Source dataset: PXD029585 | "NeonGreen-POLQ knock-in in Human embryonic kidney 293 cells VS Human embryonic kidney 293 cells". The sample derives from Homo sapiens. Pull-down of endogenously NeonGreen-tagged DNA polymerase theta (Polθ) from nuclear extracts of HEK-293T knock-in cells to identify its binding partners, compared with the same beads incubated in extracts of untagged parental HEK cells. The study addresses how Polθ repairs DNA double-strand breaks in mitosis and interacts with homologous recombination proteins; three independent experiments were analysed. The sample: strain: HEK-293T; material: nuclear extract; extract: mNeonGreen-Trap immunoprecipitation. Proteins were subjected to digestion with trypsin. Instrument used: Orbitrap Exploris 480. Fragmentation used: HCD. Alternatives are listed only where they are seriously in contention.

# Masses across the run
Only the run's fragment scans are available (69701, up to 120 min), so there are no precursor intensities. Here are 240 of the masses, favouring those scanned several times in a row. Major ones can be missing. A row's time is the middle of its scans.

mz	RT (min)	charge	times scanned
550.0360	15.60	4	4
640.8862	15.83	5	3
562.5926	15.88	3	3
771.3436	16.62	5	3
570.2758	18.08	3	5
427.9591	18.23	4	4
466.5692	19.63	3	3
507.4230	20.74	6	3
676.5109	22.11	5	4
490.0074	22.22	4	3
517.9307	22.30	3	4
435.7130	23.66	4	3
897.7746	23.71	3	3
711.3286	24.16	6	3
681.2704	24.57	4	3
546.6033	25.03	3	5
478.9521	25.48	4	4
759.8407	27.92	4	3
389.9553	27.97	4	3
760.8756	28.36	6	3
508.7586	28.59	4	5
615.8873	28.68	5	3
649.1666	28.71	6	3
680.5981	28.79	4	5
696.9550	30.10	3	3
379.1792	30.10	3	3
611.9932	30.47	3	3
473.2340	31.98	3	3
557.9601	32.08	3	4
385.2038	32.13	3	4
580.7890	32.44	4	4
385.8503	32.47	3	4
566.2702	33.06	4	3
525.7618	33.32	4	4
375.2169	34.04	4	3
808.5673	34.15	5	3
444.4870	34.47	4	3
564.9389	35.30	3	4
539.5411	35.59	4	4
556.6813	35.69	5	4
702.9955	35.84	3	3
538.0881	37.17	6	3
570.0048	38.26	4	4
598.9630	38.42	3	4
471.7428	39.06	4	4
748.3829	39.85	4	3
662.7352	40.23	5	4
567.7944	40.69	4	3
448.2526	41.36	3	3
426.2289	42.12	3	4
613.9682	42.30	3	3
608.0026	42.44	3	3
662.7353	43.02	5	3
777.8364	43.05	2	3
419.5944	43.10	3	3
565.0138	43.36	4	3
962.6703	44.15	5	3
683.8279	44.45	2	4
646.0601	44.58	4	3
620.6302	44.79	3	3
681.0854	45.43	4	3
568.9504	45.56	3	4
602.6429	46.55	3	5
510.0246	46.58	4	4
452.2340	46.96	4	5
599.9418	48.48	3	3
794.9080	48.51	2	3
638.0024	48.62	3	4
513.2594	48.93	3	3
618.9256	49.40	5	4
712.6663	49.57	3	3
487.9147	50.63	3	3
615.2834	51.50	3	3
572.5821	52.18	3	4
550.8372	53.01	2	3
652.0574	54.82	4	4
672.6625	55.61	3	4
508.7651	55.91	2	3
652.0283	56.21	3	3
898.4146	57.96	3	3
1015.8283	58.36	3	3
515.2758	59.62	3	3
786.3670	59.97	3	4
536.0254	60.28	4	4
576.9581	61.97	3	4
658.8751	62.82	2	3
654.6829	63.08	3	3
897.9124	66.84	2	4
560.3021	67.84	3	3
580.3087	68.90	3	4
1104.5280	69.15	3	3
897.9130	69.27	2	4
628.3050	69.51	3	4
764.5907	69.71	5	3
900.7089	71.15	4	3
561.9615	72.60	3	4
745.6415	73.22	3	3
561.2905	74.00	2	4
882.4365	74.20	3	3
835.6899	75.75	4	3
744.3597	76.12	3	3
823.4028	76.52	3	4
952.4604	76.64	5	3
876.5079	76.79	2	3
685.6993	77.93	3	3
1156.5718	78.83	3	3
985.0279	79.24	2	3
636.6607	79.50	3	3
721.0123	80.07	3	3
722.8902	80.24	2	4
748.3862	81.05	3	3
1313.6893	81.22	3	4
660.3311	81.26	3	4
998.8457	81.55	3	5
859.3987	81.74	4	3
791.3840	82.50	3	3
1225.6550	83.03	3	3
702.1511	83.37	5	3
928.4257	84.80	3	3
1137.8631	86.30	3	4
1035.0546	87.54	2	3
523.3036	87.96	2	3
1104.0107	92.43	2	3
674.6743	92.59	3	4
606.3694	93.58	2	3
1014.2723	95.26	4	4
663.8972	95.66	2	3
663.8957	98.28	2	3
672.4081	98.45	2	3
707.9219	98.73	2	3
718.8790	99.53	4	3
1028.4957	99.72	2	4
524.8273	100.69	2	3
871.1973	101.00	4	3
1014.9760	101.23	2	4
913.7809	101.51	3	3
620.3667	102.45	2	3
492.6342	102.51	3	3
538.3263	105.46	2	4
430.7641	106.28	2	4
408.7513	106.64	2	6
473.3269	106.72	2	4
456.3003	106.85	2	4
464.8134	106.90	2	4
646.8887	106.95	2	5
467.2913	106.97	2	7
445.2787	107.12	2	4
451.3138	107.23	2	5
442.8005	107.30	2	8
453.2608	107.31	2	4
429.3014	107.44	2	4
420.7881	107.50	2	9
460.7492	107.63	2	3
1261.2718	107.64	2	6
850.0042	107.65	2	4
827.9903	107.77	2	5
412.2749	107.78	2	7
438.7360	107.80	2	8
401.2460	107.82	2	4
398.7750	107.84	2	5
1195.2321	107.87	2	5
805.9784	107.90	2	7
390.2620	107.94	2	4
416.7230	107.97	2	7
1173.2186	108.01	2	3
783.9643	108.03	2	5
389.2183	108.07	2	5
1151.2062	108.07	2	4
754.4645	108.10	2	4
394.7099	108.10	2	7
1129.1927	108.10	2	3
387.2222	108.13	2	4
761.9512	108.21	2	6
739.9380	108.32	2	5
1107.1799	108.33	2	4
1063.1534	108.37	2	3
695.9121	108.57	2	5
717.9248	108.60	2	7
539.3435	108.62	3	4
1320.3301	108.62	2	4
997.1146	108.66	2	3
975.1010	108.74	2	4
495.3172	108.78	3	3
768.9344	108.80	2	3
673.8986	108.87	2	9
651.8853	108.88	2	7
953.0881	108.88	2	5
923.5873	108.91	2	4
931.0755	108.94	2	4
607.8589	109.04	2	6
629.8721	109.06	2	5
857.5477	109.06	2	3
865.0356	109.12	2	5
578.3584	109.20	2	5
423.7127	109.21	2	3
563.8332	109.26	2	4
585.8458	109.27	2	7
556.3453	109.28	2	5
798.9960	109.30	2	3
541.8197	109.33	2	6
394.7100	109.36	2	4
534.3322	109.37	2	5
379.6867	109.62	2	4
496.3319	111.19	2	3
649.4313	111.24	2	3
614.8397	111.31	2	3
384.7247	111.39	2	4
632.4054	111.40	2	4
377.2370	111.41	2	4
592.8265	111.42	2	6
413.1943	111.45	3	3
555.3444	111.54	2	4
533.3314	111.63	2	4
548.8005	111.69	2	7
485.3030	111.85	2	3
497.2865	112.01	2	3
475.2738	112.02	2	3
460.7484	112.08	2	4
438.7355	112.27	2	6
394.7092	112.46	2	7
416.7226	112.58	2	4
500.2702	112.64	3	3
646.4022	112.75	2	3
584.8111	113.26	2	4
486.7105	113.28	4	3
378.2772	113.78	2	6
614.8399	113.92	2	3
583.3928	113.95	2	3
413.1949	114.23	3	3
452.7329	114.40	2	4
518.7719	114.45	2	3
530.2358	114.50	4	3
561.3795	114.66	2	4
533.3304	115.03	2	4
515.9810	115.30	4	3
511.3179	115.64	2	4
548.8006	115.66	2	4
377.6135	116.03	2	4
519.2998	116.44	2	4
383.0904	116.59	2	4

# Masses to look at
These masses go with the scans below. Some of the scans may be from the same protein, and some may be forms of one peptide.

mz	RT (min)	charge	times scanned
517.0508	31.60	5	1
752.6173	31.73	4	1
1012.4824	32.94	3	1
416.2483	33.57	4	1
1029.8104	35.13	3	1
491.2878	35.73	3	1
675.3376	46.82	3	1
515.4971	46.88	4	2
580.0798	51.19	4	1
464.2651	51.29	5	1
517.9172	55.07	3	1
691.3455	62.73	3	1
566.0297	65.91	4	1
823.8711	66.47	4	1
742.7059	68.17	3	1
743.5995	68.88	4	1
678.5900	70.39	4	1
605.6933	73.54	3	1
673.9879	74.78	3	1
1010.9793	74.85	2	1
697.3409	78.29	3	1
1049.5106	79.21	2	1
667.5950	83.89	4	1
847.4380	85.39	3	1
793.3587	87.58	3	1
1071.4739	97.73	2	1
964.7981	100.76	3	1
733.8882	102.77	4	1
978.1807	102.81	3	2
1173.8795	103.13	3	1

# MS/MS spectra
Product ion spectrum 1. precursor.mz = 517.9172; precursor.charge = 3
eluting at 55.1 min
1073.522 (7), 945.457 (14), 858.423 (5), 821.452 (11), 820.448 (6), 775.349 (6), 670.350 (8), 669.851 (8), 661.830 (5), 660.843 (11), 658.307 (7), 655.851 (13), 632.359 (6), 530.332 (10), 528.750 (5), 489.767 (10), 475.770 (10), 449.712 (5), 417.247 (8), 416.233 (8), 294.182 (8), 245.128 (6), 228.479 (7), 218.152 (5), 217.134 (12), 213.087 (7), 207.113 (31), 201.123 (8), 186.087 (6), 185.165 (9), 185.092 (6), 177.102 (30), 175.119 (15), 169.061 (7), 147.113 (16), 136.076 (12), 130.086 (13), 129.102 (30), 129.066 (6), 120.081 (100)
Peak annotations: 175.119 -> y1, 658.307 -> y5, 858.423 -> y7, 945.457 -> y8, 1073.522 -> y9, 528.750 -> y9-NH3(2+), 207.113 -> a2, 120.081 -> imm. F
Leading candidate: SFPFQSSLSQHMR (prob. 90%)
Protein: Zinc finger protein 516 (ZNF516, Q92618)

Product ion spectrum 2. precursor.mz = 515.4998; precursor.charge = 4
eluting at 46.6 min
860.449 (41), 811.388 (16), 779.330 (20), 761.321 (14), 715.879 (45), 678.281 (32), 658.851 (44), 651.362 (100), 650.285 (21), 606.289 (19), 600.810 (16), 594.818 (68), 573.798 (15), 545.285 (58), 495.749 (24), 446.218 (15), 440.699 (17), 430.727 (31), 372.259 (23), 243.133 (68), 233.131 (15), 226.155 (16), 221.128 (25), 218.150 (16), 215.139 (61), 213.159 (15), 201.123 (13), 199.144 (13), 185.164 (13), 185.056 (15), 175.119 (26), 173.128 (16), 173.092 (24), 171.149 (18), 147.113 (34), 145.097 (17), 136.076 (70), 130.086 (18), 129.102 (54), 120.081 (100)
Peak annotations: 147.113 -> y1, 372.259 -> y3, 860.449 -> y7, 430.727 -> y7(2+), 678.281 -> b6, 779.330 -> b7, 129.102 -> y1-H2O, 130.086 -> y1-NH3, 761.321 -> b7-H2O, 650.285 -> a6, 120.081 -> imm. F, 136.076 -> imm. Y
Leading candidate: REDGGYTFTATPEDFPKK (prob. 90%)
Protein: Transducin beta-like protein 2 (TBL2, Q9Y4P3)

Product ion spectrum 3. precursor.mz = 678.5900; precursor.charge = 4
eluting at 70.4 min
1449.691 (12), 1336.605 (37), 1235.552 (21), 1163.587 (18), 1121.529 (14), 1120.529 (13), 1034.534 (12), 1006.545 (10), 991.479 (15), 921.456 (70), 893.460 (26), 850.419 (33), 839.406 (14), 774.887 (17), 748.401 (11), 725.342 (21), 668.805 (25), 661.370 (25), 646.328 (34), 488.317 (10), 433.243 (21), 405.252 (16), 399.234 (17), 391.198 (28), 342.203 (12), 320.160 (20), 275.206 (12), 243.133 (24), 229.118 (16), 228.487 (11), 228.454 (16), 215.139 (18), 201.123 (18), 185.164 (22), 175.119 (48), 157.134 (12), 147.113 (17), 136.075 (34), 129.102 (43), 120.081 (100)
Peak annotations: 147.113 -> y1, 275.206 -> y2, 488.317 -> y4, 748.401 -> y6, 991.479 -> y8, 1120.529 -> y9, 1235.552 -> y10, 1336.605 -> y11, 668.805 -> y11(2+), 1449.691 -> y12, 725.342 -> y12(2+), 774.887 -> y13(2+), 839.406 -> y14(2+), 646.328 -> b5, 850.419 -> b7, 921.456 -> b8, 1034.534 -> b9, 1163.587 -> b10, 129.102 -> y1-H2O, 893.460 -> a8, 1006.545 -> a9, 201.123 -> int(EV-CO), 215.139 -> int(IT), 229.118 -> int(EV), 243.133 -> int(LE), 342.203 -> int(LEV), 120.081 -> imm. F, 1121.529 -> y9 13C
Leading candidate: FRVNEFGALEVITDENEMENVKK (prob. 99%)
Protein: Lethal(3)malignant brain tumor-like protein 3 (L3MBTL3, Q96JM7)

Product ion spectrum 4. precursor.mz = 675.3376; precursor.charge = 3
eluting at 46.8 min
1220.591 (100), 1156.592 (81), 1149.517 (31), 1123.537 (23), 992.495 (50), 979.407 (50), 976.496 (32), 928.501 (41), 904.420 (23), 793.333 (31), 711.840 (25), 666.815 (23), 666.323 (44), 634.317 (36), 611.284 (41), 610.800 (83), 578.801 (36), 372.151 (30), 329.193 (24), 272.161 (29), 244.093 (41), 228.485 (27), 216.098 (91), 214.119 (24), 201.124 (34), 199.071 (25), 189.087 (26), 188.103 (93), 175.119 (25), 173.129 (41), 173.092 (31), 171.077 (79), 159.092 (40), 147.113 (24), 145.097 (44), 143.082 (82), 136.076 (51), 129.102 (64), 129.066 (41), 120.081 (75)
Peak annotations: 147.113 -> y1, 173.092 -> b2, 129.102 -> y1-H2O, 145.097 -> a2, 120.081 -> imm. F
Leading candidate: TAFVDFVEKEKEPNNEK (prob. 60%)
Protein: Transcription factor COE3 (EBF3, Q9H4W6), if the peptide is right

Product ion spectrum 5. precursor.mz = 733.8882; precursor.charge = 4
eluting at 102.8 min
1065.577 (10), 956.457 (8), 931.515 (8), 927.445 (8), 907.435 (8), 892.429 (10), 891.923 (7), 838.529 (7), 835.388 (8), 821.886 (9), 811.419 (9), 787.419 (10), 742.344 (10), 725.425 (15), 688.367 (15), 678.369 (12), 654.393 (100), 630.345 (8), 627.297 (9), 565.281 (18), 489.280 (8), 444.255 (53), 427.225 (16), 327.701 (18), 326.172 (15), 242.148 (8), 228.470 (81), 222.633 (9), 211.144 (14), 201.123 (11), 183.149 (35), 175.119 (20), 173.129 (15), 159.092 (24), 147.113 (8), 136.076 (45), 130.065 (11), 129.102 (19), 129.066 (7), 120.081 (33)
Peak annotations: 175.119 -> y1, 444.255 -> y4, 222.633 -> y4(2+), 654.393 -> y6, 327.701 -> y6(2+), 725.425 -> y7, 838.529 -> y8, 129.066 -> b2, 242.148 -> b3, 427.225 -> y4-NH3, 326.172 -> int(PLD), 627.297 -> int(PLDTAE), 159.092 -> imm. W
Leading candidate: AGLPLDTAETLDMASHTWLALAPLPTAR (prob. 90%)
Protein: Kelch domain-containing protein 8B (KLHDC8B, Q8IXV7)

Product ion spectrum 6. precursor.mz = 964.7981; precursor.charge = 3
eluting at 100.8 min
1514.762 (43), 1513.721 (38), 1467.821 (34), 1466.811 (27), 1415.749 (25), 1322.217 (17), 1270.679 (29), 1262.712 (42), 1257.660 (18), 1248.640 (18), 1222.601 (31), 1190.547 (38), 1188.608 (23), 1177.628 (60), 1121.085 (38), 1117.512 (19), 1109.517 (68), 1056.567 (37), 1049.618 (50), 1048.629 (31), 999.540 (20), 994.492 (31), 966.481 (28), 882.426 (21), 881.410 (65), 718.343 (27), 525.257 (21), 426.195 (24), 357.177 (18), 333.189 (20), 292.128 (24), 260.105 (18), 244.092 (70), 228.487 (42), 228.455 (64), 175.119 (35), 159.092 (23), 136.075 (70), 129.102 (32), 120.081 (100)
Peak annotations: 175.119 -> y1, 333.189 -> y3, 718.343 -> y6, 881.410 -> y7, 994.492 -> y8, 1109.517 -> y9, 1222.601 -> y10, 1513.721 -> y13, 260.105 -> b2, 1117.512 -> b11-H2O, 292.128 -> int(GSF), 120.081 -> imm. F, 136.075 -> imm. Y
Leading candidate: MQAQGSLFQGSMIGSFIDIYQQEGTR (prob. 90%)
Protein: Brain mitochondrial carrier protein 1 (SLC25A14, O95258)

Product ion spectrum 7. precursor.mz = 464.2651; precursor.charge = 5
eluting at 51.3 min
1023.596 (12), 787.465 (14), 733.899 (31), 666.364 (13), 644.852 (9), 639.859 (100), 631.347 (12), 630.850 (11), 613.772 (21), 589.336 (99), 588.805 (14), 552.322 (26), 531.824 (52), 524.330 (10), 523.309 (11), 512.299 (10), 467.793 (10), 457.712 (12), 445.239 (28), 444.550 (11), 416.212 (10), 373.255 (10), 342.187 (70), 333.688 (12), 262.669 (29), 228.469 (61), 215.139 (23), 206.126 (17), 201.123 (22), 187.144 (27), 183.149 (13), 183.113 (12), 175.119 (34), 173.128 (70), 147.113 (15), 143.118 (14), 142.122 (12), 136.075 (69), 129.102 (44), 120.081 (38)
Peak annotations: 147.113 -> y1, 445.239 -> y4, 787.465 -> y7, 1023.596 -> y9, 512.299 -> y9(2+), 733.899 -> y13(2+), 342.187 -> b3, 552.322 -> b5, 129.102 -> y1-H2O, 524.330 -> a5
Leading candidate: ARNPLVTVSDLQHVTLKPNSK (prob. 90%)
Protein: Proline-rich protein 11 (PRR11, Q96HE9)

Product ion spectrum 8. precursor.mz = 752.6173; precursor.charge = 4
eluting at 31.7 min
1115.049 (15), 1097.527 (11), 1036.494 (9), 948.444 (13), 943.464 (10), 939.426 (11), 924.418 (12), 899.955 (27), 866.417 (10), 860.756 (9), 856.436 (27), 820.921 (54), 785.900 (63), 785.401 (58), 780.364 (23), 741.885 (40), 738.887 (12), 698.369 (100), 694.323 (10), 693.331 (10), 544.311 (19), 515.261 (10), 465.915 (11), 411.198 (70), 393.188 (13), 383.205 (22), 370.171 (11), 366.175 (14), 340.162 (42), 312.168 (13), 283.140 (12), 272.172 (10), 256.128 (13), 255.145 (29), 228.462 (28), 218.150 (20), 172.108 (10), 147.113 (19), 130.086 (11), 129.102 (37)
Peak annotations: 147.113 -> y1, 218.150 -> y2, 544.311 -> y6, 698.369 -> y16(2+), 465.915 -> y16(3+), 741.885 -> y17(2+), 785.401 -> y18(2+), 820.921 -> y19(2+), 856.436 -> y20(2+), 899.955 -> y21(2+), 943.464 -> y22(2+), 866.417 -> y31(3+), 340.162 -> b5, 411.198 -> b6, 693.331 -> b10, 780.364 -> b11, 948.444 -> b13, 129.102 -> y1-H2O, 130.086 -> y1-NH3, 393.188 -> b6-H2O, 312.168 -> a5, 383.205 -> a6, 256.128 -> int(ASP), 283.140 -> int(GPGA), 370.171 -> int(PGGAS), 785.900 -> y18(2+) 13C
Leading candidate: GGPGAAPGGASPASSSSAASSPSSGRAPGAAPSAAAK (prob. 90%)
Protein: Krueppel-like factor 16 (KLF16, Q9BXK1)

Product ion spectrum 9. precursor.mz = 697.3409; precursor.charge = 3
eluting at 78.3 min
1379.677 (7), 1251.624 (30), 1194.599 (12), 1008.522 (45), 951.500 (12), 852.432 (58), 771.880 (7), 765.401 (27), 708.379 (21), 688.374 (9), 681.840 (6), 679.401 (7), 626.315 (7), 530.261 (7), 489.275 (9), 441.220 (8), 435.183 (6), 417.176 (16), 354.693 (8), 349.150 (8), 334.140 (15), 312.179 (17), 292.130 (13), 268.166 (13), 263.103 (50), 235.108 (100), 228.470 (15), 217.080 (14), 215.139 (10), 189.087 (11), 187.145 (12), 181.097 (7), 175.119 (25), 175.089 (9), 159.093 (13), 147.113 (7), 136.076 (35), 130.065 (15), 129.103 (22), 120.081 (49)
Peak annotations: 175.119 -> y1, 312.179 -> y2, 441.220 -> y3, 708.379 -> y6, 354.693 -> y6(2+), 765.401 -> y7, 852.432 -> y8, 951.500 -> y9, 1008.522 -> y10, 1194.599 -> y11, 1251.624 -> y12, 626.315 -> y12(2+), 1379.677 -> y13, 771.880 -> y14(2+), 263.103 -> b2, 334.140 -> b3, 435.183 -> b4, 417.176 -> b4-H2O, 530.261 -> b5-H2O, 235.108 -> a2, 187.145 -> int(TL-CO), 215.139 -> int(TL), 268.166 -> int(PGL), 292.130 -> int(YQ), 349.150 -> int(YQG), 120.081 -> imm. F, 136.076 -> imm. Y, 159.093 -> imm. W
Leading candidate: DFATLYQGWGVSGPGLEHR (prob. 99%)
Protein: Zinc finger protein 516 (ZNF516, Q92618)

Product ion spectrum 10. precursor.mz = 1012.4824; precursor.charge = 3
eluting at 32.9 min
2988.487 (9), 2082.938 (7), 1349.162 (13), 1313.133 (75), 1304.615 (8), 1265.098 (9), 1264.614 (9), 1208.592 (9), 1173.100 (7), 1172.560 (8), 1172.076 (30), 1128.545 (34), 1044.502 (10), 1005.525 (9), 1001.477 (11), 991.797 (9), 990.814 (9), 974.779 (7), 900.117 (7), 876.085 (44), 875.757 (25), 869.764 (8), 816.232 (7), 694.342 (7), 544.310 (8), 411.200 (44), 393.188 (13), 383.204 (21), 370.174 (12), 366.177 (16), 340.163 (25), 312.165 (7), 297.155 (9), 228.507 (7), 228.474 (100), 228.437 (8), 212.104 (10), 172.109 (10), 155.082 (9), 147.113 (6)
Peak annotations: none made
Leading candidate: unidentified

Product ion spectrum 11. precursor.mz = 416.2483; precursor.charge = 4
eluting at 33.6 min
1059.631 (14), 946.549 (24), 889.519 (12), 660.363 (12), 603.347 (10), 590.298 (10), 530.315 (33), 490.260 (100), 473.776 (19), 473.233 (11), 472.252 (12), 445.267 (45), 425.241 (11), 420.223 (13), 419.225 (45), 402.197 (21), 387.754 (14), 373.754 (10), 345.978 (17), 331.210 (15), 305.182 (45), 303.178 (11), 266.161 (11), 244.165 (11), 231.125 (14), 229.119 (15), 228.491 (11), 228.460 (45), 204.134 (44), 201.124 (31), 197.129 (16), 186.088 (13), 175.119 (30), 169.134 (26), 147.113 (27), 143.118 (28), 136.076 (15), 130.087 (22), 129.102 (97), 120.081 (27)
Peak annotations: 147.113 -> y1, 204.134 -> y2, 305.182 -> y3, 419.225 -> y4, 490.260 -> y5, 603.347 -> y6, 660.363 -> y7, 266.161 -> b2, 331.210 -> b6(2+), 387.754 -> b7(2+), 889.519 -> b8, 445.267 -> b8(2+), 1059.631 -> b10, 530.315 -> b10(2+), 129.102 -> y1-H2O, 130.087 -> y1-NH3, 402.197 -> y4-NH3, 472.252 -> y5-H2O, 473.233 -> y5-NH3, 169.134 -> int(PV-CO), 186.088 -> int(AN), 197.129 -> int(PV), 201.124 -> int(ID-CO), 229.119 -> int(ID), 425.241 -> int(PVID)
Leading candidate: KHKAPVIDIGIANTGK (prob. 99%)
Protein: Transducin beta-like protein 2 (TBL2, Q9Y4P3)

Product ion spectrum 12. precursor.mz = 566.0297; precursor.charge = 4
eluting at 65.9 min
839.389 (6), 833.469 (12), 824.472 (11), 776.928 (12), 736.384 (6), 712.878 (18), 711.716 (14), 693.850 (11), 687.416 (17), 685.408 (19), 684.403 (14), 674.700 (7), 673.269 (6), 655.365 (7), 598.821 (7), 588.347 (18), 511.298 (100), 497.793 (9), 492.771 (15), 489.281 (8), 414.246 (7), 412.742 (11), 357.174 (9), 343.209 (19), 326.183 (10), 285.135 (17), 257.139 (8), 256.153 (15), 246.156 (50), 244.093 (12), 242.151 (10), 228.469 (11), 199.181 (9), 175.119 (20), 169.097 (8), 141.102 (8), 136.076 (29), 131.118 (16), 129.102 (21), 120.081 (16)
Peak annotations: 175.119 -> y1, 246.156 -> y2, 343.209 -> y3, 414.246 -> y4, 511.298 -> y5, 256.153 -> y5(2+), 285.135 -> b2, 673.269 -> b5, 326.183 -> y3-NH3, 257.139 -> a2, 141.102 -> int(PA-CO), 169.097 -> int(PA), 120.081 -> imm. F, 136.076 -> imm. Y
Leading candidate: HFSWDKYLEETNSLPAPAR (prob. 90%)
Protein: Lethal(3)malignant brain tumor-like protein 3 (L3MBTL3, Q96JM7)
Likely interfering peptide: LQNEILKDLSDGIHVVKDAR (4+), giving 242.151 -> b2, 489.281 -> y4, 588.347 -> y5, 687.416 -> y6, 824.472 -> y7

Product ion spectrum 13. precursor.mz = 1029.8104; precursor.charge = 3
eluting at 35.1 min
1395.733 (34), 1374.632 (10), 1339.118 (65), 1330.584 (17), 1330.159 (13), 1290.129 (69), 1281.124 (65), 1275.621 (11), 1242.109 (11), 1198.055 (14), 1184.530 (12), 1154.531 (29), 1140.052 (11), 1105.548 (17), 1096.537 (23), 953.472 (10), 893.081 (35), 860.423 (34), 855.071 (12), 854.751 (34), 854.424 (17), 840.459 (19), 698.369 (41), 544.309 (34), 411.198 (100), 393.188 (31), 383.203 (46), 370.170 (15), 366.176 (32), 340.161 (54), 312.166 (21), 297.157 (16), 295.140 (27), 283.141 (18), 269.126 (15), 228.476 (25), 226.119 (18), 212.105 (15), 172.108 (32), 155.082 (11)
Peak annotations: 544.309 -> y6, 840.459 -> y10, 1395.733 -> y16, 698.369 -> y16(2+), 1154.531 -> y26(2+), 1198.055 -> y27(2+), 1339.118 -> y31(2+), 1374.632 -> y32(2+), 212.105 -> b3, 269.126 -> b4, 340.161 -> b5, 411.198 -> b6, 1105.548 -> y26-H3PO4(2+), 1290.129 -> y31-H3PO4(2+), 393.188 -> b6-H2O, 312.166 -> a5, 383.203 -> a6, 155.082 -> int(GP), 226.119 -> int(PGA), 283.141 -> int(GPGA), 297.157 -> int(PGAA), 370.170 -> int(PGGAS)
Leading candidate: GGPGAAPGGASPASSSSAASS(+79.97)PSSGRAPGAAPSAAAK (prob. 40%); or GGPGAAPGGASPASSSS(+79.97)AASSPSSGRAPGAAPSAAAK (prob. 10%); or GGPGAAPGGASPASSSSAAS(+79.97)SPSSGRAPGAAPSAAAK (prob. 10%); or GGPGAAPGGASPAS(+79.97)SSSAASSPSSGRAPGAAPSAAAK (prob. 10%)
Protein: Krueppel-like factor 16 (KLF16, Q9BXK1), if the peptide is right

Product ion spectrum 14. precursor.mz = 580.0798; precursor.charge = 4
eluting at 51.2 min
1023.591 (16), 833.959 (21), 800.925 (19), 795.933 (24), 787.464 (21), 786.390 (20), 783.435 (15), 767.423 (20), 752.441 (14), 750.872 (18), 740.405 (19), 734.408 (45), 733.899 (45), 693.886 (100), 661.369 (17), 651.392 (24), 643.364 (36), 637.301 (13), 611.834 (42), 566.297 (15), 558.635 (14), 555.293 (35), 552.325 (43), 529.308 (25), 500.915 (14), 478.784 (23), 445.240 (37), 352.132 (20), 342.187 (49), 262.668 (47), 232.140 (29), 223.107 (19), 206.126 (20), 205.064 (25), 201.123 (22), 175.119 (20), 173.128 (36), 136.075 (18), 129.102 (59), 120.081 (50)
Same neutral mass as scan 7, in a different charge state and at about the same time. Recurring here: that scan's b3, b5, y4, y7, y9 and y13(2+).
Peak annotations: 445.240 -> y4, 787.464 -> y7, 1023.591 -> y9, 733.899 -> y13(2+), 783.435 -> y14(2+), 833.959 -> y15(2+), 342.187 -> b3, 552.325 -> b5, 651.392 -> b6, 752.441 -> b7, 129.102 -> y1-H2O
Leading candidate: ARNPLVTVSDLQHVTLKPNSK (prob. 90%)
Protein: Proline-rich protein 11 (PRR11, Q96HE9)

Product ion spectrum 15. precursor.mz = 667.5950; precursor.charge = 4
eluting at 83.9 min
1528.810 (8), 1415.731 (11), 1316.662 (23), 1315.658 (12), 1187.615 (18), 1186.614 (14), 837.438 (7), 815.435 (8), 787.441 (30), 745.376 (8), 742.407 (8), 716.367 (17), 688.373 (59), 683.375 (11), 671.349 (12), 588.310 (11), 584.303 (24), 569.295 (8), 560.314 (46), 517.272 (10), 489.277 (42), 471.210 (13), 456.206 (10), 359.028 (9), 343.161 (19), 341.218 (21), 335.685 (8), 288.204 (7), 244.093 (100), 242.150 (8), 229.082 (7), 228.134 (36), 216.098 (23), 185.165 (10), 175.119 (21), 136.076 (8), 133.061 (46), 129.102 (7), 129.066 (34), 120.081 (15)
Peak annotations: 175.119 -> y1, 742.407 -> y6, 745.376 -> y12(2+), 837.438 -> y14(2+), 120.081 -> imm. F, 136.076 -> imm. Y
Leading candidate: SNFFHFVLALYDRQGQPVEIER picked at isotope +2 (prob. 60%)
Protein: Transcription factor COE3 (EBF3, Q9H4W6) (or a close relative), if the peptide is right

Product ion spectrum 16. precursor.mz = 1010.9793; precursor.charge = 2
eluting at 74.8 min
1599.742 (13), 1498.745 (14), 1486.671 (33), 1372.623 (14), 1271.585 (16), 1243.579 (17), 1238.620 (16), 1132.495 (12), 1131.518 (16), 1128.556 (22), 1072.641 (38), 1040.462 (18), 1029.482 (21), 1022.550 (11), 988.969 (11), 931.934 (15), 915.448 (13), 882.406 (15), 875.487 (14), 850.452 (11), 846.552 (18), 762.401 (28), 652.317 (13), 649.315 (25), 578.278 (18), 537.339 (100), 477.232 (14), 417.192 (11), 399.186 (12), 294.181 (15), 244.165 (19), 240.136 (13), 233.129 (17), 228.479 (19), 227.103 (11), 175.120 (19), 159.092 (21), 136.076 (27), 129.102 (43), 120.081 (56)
Peak annotations: 175.120 -> y1, 915.448 -> y7, 1029.482 -> y8, 1128.556 -> y9, 1243.579 -> y10, 1372.623 -> y11, 1486.671 -> y12, 1599.742 -> y13, 240.136 -> b2-H2O, 120.081 -> imm. F, 136.076 -> imm. Y
Leading candidate: KEYLNEDVNGFMEYLR picked at isotope +1 (prob. 99%)
Protein: Zinc finger CCHC domain-containing protein 9 (ZCCHC9, Q8N567)

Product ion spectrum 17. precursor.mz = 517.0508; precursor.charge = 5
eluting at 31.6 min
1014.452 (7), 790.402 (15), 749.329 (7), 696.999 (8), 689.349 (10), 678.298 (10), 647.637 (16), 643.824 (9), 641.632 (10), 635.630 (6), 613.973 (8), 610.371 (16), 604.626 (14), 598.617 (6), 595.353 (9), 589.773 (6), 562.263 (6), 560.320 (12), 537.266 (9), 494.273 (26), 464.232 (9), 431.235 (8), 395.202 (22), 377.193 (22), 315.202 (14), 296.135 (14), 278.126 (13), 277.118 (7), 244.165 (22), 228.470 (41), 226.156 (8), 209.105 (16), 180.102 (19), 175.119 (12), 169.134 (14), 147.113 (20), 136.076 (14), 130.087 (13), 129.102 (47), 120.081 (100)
Peak annotations: 147.113 -> y1, 244.165 -> y2, 315.202 -> y3, 689.349 -> y7, 790.402 -> y8, 464.232 -> y9(2+), 537.266 -> y16(3+), 604.626 -> y18(3+), 647.637 -> y19(3+), 209.105 -> b2, 296.135 -> b3, 395.202 -> b4, 494.273 -> b5, 129.102 -> y1-H2O, 130.087 -> y1-NH3, 226.156 -> y2-H2O, 278.126 -> b3-H2O, 377.193 -> b4-H2O, 277.118 -> int(FE), 120.081 -> imm. F
Leading candidate: AHSVVFESDGPRGSEVHTTSADAPK (prob. 99%)
Protein: Zinc finger protein 516 (ZNF516, Q92618)

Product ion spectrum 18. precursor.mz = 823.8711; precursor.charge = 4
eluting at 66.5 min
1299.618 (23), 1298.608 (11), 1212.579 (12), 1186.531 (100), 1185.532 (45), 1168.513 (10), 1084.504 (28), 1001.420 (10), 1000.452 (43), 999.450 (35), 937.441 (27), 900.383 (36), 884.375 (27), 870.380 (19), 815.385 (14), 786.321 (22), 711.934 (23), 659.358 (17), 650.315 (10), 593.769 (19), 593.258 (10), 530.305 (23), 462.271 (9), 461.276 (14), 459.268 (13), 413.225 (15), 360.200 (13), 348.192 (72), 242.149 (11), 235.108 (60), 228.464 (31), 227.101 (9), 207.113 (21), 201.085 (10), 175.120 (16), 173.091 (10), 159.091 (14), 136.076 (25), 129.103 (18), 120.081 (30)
Peak annotations: 175.120 -> y1, 360.200 -> y3, 459.268 -> y4, 530.305 -> y5, 659.358 -> y6, 937.441 -> y8, 1084.504 -> y9, 1212.579 -> y10, 201.085 -> b2, 173.091 -> a2, 242.149 -> int(AVA), 120.081 -> imm. F, 136.076 -> imm. Y
Leading candidate: AEPEAGEEQAGDDRDSGGPVLQFDYEAVANR (prob. 90%)
Protein: Ribosomal RNA processing protein 1 homolog A (RRP1, P56182)
Likely interfering peptide: SFLIWVNEEDHTR (2+), giving 235.108 -> b2, 348.192 -> b3, 413.225 -> y3, 461.276 -> b4, 900.383 -> y7, 999.450 -> y8, 1185.532 -> y9, 1298.608 -> y10

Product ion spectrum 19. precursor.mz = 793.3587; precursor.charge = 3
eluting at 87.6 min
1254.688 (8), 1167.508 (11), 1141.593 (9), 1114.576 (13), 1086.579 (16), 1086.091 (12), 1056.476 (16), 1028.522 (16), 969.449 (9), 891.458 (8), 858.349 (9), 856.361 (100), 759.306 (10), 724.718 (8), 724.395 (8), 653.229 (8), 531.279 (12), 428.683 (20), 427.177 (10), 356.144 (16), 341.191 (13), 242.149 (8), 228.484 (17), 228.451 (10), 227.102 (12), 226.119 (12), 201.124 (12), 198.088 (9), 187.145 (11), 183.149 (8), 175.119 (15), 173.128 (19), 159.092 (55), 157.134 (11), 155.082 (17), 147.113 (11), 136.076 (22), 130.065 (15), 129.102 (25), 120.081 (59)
Peak annotations: 147.113 -> y1, 341.191 -> y3, 759.306 -> y7, 856.361 -> y8, 428.683 -> y8(2+), 969.449 -> y9, 1056.476 -> y10, 129.102 -> y1-H2O, 1167.508 -> y11-NH3, 155.082 -> int(PG), 173.128 -> int(SL-CO), 201.124 -> int(SL), 242.149 -> int(IQ), 653.229 -> int(PGCEEH), 120.081 -> imm. F, 159.092 -> imm. W
Leading candidate: WSTDEVSEFIQSLPGCEEHGK (prob. 90%)
Protein: Lethal(3)malignant brain tumor-like protein 3 (L3MBTL3, Q96JM7)

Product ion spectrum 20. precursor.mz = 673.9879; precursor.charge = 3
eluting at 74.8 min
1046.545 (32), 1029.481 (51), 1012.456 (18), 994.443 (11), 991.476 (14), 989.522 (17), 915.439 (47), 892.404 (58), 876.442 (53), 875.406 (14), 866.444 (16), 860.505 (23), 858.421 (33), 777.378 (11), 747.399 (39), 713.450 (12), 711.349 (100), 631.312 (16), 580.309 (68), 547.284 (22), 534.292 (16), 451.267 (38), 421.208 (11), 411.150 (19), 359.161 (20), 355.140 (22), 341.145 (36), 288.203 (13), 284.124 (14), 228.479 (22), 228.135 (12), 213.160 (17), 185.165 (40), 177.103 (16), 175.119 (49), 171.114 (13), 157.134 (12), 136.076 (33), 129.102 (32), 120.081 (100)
Peak annotations: 175.119 -> y1, 288.203 -> y2, 451.267 -> y3, 580.309 -> y4, 711.349 -> y5, 858.421 -> y6, 915.439 -> y7, 1029.481 -> y8, 421.208 -> b3, 534.292 -> b4, 777.378 -> b6, 892.404 -> b7, 991.476 -> b8, 1012.456 -> y8-NH3, 631.312 -> b5-NH3, 228.135 -> int(LN), 120.081 -> imm. F, 136.076 -> imm. Y
Leading candidate: KEYLNEDVNGFMEYLR (prob. 99%)
Protein: Zinc finger CCHC domain-containing protein 9 (ZCCHC9, Q8N567)

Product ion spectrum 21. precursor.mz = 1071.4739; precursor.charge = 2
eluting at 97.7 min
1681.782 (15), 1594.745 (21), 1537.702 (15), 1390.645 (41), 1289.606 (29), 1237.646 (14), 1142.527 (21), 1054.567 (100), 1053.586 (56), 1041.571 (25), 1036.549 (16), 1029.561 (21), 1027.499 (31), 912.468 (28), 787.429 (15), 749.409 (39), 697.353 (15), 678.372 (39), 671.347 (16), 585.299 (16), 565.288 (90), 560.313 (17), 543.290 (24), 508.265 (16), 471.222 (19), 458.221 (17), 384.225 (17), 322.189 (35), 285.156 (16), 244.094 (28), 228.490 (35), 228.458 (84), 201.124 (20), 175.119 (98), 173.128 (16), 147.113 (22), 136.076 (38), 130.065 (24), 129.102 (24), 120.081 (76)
Peak annotations: none made
Leading candidate: unknown

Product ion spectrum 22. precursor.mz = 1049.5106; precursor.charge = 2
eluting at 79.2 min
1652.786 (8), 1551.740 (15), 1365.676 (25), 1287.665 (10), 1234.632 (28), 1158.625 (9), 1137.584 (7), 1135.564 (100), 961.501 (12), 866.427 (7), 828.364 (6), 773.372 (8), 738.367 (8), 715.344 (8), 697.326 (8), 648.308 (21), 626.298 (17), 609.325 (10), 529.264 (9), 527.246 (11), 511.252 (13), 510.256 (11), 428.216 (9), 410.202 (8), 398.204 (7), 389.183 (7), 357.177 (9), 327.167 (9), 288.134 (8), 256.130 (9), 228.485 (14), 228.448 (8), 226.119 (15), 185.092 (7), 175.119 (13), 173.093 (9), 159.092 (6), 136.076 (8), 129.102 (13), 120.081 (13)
Peak annotations: 510.256 -> y4, 609.325 -> y5, 738.367 -> y6, 866.427 -> y7, 1135.564 -> y10, 1234.632 -> y11, 1365.676 -> y12, 1551.740 -> y13, 1652.786 -> y14, 173.093 -> b2, 129.102 -> y1-H2O, 226.119 -> b3-H2O, 327.167 -> b4-H2O, 428.216 -> b5-H2O, 529.264 -> b6-H2O, 715.344 -> b7-H2O, 288.134 -> int(TW), 357.177 -> int(QEV), 389.183 -> int(TTW), 398.204 -> int(PTAQ), 527.246 -> int(PTAQE), 120.081 -> imm. F, 159.092 -> imm. W
Leading candidate: ATATTTWMVPTAQEVFSEK (prob. 99%)
Protein: a variant or close relative of Lethal(3)malignant brain tumor-like protein 3 (L3MBTL3, Q96JM7)

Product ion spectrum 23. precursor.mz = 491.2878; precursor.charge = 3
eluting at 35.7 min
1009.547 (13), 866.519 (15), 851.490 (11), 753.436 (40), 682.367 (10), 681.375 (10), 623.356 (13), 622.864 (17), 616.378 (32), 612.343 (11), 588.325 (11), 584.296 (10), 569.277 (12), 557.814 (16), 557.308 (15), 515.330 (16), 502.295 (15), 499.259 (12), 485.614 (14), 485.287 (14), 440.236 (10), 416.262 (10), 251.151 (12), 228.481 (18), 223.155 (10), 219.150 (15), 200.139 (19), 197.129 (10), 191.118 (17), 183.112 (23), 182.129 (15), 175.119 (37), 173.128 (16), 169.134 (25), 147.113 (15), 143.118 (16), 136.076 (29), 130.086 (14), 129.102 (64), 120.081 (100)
Peak annotations: 175.119 -> y1, 416.262 -> y3, 515.330 -> y4, 616.378 -> y5, 753.436 -> y6, 866.519 -> y7, 502.295 -> y8(2+), 622.864 -> y10(2+), 557.814 -> y9-NH3(2+), 588.325 -> b5-H2O, 200.139 -> a2, 485.287 -> p-H2O(3+), 485.614 -> p-NH3(3+)
Leading candidate: QVLQHLHTVQLR (prob. 99%)
Protein: Tonsoku-like protein (TONSL, Q96HA7)
Likely interfering peptide: VFSQSAGLIQHQR (3+), giving 440.236 -> y3, 681.375 -> y5, 851.490 -> y7, 1009.547 -> y9

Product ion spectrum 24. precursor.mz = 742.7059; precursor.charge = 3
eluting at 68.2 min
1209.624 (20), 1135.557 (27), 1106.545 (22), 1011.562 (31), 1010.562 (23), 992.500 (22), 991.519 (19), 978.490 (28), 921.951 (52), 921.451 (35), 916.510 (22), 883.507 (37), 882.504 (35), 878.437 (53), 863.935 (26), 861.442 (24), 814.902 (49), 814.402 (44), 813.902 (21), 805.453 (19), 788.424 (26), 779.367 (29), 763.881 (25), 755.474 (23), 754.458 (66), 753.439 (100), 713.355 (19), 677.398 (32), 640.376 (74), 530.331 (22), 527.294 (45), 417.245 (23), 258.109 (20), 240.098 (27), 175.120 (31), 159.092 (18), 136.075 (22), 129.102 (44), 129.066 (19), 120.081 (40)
Peak annotations: 1135.557 -> y10, 861.442 -> b8, 992.500 -> b9, 129.102 -> y1-H2O, 120.081 -> imm. F, 159.092 -> imm. W
Leading candidate: KATATTTWMVPTAQEVFSEK (prob. 60%)
Protein: a variant or close relative of Lethal(3)malignant brain tumor-like protein 3 (L3MBTL3, Q96JM7), if the peptide is right

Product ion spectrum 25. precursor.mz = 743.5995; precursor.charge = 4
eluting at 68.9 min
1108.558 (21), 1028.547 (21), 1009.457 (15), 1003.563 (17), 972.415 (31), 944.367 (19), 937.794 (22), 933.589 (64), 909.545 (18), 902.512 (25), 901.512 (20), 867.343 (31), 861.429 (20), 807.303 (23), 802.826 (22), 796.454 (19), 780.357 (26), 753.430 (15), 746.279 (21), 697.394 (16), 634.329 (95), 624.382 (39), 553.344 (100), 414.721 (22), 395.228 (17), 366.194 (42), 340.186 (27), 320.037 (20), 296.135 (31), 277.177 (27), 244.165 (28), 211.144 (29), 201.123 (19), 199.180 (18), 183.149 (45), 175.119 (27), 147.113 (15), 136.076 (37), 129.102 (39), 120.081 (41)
Peak annotations: 147.113 -> y1, 746.279 -> y15(2+), 802.826 -> y16(2+), 867.343 -> y17(2+), 972.415 -> y19(2+), 296.135 -> b3, 634.329 -> b6, 366.194 -> b7(2+), 414.721 -> b8(2+), 1028.547 -> b10, 129.102 -> y1-H2O, 340.186 -> int(PLE), 395.228 -> int(PPLS)
Leading candidate: TGHPLQPPLSPLELM(+15.99)EAS(-18.01)EHGGCSTPGCK (prob. 10%); or TGHPLQPPLSPLELM(+15.99)EASEHGGCS(-18.01)TPGCK (prob. 10%); or TGHPLQPPLSPLELM(+15.99)EASEHGGCST(-18.01)PGCK (prob. 10%); or TGHPLQPPLSPLELM(+15.99)E(-18.01)ASEHGGCSTPGCK (prob. 5%)
Protein: Lethal(3)malignant brain tumor-like protein 3 (L3MBTL3, Q96JM7), if the peptide is right

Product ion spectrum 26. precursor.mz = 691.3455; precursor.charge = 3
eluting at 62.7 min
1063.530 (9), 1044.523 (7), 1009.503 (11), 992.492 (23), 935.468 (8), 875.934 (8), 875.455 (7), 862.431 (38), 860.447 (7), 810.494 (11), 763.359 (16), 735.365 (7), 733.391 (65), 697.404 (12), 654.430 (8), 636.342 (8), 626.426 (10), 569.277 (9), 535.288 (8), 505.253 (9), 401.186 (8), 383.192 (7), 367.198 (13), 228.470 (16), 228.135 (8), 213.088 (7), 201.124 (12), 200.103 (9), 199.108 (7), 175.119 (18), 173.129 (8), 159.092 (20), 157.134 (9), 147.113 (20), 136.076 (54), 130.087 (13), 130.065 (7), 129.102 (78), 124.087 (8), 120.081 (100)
Peak annotations: 147.113 -> y1, 535.288 -> y5, 636.342 -> y6, 733.391 -> y7, 367.198 -> y7(2+), 935.468 -> y9, 992.492 -> y10, 1063.530 -> y11, 763.359 -> b7, 862.431 -> b8, 1009.503 -> b9, 505.253 -> b9(2+), 569.277 -> b11(2+), 129.102 -> y1-H2O, 130.087 -> y1-NH3, 735.365 -> a7, 199.108 -> int(PT), 200.103 -> int(AGA), 213.088 -> int(PD), 383.192 -> int(PDAV), 401.186 -> int(AMPT), 120.081 -> imm. F, 136.076 -> imm. Y
Leading candidate: YSTKPDAVFAGAMPTMASVK (prob. 90%)
Protein: Protein C-mannosyl-transferase DPY19L1 (DPY19L1, Q2PZI1)

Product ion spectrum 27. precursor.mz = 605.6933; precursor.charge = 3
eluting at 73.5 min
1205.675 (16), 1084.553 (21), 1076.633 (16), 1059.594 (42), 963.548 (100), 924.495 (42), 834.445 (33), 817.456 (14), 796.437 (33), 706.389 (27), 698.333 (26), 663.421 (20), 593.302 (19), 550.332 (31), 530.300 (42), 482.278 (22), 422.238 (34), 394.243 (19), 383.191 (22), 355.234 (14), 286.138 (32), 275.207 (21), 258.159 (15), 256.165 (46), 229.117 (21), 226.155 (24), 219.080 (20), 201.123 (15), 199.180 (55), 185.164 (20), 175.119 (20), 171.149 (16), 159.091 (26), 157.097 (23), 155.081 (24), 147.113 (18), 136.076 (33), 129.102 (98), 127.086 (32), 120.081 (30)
Peak annotations: 147.113 -> y1, 275.207 -> y2, 963.548 -> y8, 482.278 -> y8(2+), 1076.633 -> y9, 1205.675 -> y10, 256.165 -> b3, 355.234 -> b4, 129.102 -> y1-H2O, 286.138 -> int(GVE), 136.076 -> imm. Y
Leading candidate: AAIVVGVELPVYDITKK (prob. 90%)
Protein: Brain mitochondrial carrier protein 1 (SLC25A14, O95258) (or a close relative)
Likely interfering peptide: KLPPGGIPGIDLSDPKQLAEFAR (4+), giving 175.119 -> y1, 550.332 -> b6, 593.302 -> y5, 663.421 -> b7, 706.389 -> y6, 834.445 -> y7, 1059.594 -> y9

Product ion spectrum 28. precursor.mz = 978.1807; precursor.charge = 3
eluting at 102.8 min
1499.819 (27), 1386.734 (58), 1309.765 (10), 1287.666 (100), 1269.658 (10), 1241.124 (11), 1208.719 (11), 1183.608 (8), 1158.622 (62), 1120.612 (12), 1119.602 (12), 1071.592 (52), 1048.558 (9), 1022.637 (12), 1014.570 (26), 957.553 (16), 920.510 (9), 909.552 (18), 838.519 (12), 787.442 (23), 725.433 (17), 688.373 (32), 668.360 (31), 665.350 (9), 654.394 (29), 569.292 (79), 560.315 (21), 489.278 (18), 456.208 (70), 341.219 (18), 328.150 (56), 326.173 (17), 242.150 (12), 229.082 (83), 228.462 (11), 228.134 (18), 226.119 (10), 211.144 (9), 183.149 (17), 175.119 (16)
Same neutral mass as scan 5, at another charge and at about the same time. Recurring here: that scan's b3, y1, y6, y7 and y8.
Peak annotations: 175.119 -> y1, 654.394 -> y6, 725.433 -> y7, 838.519 -> y8, 909.552 -> y9, 1022.637 -> y10, 1208.719 -> y11, 1309.765 -> y12, 1183.608 -> y22(2+), 1241.124 -> y23(2+), 242.150 -> b3, 668.360 -> b7
Leading candidate: AGLPLDTAETLDMASHTWLALAPLPTAR (prob. 90%)
Protein: Kelch domain-containing protein 8B (KLHDC8B, Q8IXV7)

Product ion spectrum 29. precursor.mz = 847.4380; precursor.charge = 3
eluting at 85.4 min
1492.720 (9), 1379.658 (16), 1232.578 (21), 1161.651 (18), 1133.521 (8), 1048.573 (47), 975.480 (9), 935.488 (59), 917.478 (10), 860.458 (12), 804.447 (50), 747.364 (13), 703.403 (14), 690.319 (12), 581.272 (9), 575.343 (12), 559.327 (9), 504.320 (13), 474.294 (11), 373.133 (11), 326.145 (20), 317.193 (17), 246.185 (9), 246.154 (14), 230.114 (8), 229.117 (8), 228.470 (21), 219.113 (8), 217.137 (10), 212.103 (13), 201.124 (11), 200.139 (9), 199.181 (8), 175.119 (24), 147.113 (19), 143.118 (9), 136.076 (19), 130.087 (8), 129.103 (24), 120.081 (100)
Peak annotations: 147.113 -> y1, 246.185 -> y2, 474.294 -> y4, 575.343 -> y5, 703.403 -> y6, 804.447 -> y7, 935.488 -> y8, 1048.573 -> y9, 1161.651 -> y10, 747.364 -> b6, 860.458 -> b7, 975.480 -> b8, 581.272 -> b10(2+), 1232.578 -> b11, 1379.658 -> b12, 690.319 -> b12(2+), 1492.720 -> b13, 129.103 -> y1-H2O, 130.087 -> y1-NH3, 917.478 -> y8-H2O, 201.124 -> int(ID-CO), 212.103 -> int(TQ-H2O), 219.113 -> int(AF), 229.117 -> int(ID), 230.114 -> int(TQ), 373.133 -> int(DEQ), 120.081 -> imm. F
Leading candidate: VFKDEQIDGEAFLLMTQTDIVK (prob. 99%)
Protein: Lethal(3)malignant brain tumor-like protein 3 (L3MBTL3, Q96JM7)

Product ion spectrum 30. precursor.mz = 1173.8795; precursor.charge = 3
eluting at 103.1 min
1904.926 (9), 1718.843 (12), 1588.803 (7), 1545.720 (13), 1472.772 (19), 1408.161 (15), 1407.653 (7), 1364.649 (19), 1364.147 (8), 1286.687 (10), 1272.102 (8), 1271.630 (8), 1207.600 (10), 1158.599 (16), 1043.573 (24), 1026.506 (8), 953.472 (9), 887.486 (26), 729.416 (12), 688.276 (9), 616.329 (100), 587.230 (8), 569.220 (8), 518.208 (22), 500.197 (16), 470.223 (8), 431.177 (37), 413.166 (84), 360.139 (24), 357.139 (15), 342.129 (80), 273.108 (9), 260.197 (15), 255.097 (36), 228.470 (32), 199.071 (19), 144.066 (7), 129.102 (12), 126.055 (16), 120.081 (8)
Peak annotations: 260.197 -> y2, 616.329 -> y6, 729.416 -> y7, 887.486 -> y9, 1043.573 -> y11, 1158.599 -> y12, 1286.687 -> y13, 1472.772 -> y14, 1718.843 -> y16, 1904.926 -> y18, 1026.506 -> y19(2+), 1364.147 -> y25(2+), 1407.653 -> y26(2+), 144.066 -> b1, 273.108 -> b2, 360.139 -> b3, 431.177 -> b4, 518.208 -> b5, 129.102 -> y1-H2O, 255.097 -> b2-H2O, 342.129 -> b3-H2O, 413.166 -> b4-H2O, 500.197 -> b5-H2O, 587.230 -> b6-H2O, 688.276 -> b7-H2O, 357.139 -> int(PGSD), 470.223 -> int(PGSDL), 120.081 -> imm. F, 1364.649 -> y25(2+) 13C, 1408.161 -> y26(2+) 13C
Leading candidate: (+42.01)-TESASSTSGQEFDVFSVMDWKDGVGTLPGSDLK (prob. 99%)
Protein: Lethal(3)malignant brain tumor-like protein 3 (L3MBTL3, Q96JM7)

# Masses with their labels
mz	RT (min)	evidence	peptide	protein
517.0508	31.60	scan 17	AHSVVFESDGPRGSEVHTTSADAPK	ZNF516
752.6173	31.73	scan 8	GGPGAAPGGASPASSSSAASSPSSGRAPGAAPSAAAK	KLF16
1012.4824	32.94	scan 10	unlabelled	-
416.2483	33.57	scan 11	KHKAPVIDIGIANTGK	TBL2
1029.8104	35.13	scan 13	GGPGAAPGGASPASSSSAASS(+79.97)PSSGRAPGAAPSAAAK (only a guess)	KLF16, if the peptide is right
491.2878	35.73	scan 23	QVLQHLHTVQLR	TONSL
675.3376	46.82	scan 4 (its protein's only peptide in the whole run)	TAFVDFVEKEKEPNNEK (uncertain)	EBF3, if the peptide is right (rests on one peptide)
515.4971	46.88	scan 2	REDGGYTFTATPEDFPKK	TBL2
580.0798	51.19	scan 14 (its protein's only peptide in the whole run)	ARNPLVTVSDLQHVTLKPNSK	PRR11 (rests on one peptide)
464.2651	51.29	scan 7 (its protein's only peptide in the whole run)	ARNPLVTVSDLQHVTLKPNSK	PRR11 (rests on one peptide)
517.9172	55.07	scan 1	SFPFQSSLSQHMR	ZNF516
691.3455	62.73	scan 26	YSTKPDAVFAGAMPTMASVK	DPY19L1
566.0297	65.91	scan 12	HFSWDKYLEETNSLPAPAR	L3MBTL3
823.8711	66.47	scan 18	AEPEAGEEQAGDDRDSGGPVLQFDYEAVANR	RRP1
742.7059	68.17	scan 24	KATATTTWMVPTAQEVFSEK (uncertain)	a variant or close relative of L3MBTL3, if the peptide is right
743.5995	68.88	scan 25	TGHPLQPPLSPLELM(+15.99)EAS(-18.01)EHGGCSTPGCK (only a guess)	L3MBTL3, if the peptide is right
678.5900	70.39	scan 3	FRVNEFGALEVITDENEMENVKK	L3MBTL3
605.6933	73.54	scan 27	AAIVVGVELPVYDITKK	SLC25A14 (or a close relative)
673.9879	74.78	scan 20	KEYLNEDVNGFMEYLR	ZCCHC9
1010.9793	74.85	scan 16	KEYLNEDVNGFMEYLR picked at isotope +1	ZCCHC9
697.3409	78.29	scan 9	DFATLYQGWGVSGPGLEHR	ZNF516
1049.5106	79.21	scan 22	ATATTTWMVPTAQEVFSEK	a variant or close relative of L3MBTL3
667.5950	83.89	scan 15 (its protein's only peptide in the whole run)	SNFFHFVLALYDRQGQPVEIER picked at isotope +2 (uncertain)	EBF3 (or a close relative), if the peptide is right (rests on one peptide)
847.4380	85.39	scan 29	VFKDEQIDGEAFLLMTQTDIVK	L3MBTL3
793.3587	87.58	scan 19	WSTDEVSEFIQSLPGCEEHGK	L3MBTL3
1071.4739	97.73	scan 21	unlabelled	-
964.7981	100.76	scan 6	MQAQGSLFQGSMIGSFIDIYQQEGTR	SLC25A14
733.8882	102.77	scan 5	AGLPLDTAETLDMASHTWLALAPLPTAR	KLHDC8B
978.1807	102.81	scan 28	AGLPLDTAETLDMASHTWLALAPLPTAR	KLHDC8B
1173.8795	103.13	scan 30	(+42.01)-TESASSTSGQEFDVFSVMDWKDGVGTLPGSDLK	L3MBTL3

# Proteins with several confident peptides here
- Scans 1, 9 and 17: 3 peptides of Zinc finger protein 516 (ZNF516, Q92618). These scans cover residues 42-54, 1068-1086 and 1119-1143 of its 1163 residues.
- Scans 2 and 11: 2 peptides of Transducin beta-like protein 2 (TBL2, Q9Y4P3). These scans cover residues 169-201 of its 447 residues.
- Scans 3, 12, 19, 22, 29 and 30: 6 peptides of Lethal(3)malignant brain tumor-like protein 3 (L3MBTL3, Q96JM7) or of its close relatives. Scans 24 and 25 may belong here too.
- Scans 6 and 27: 2 peptides of Brain mitochondrial carrier protein 1 (SLC25A14, O95258). These scans cover residues 169-194 and 207-223 of its 325 residues. 1 of the peptides could also come from a close relative.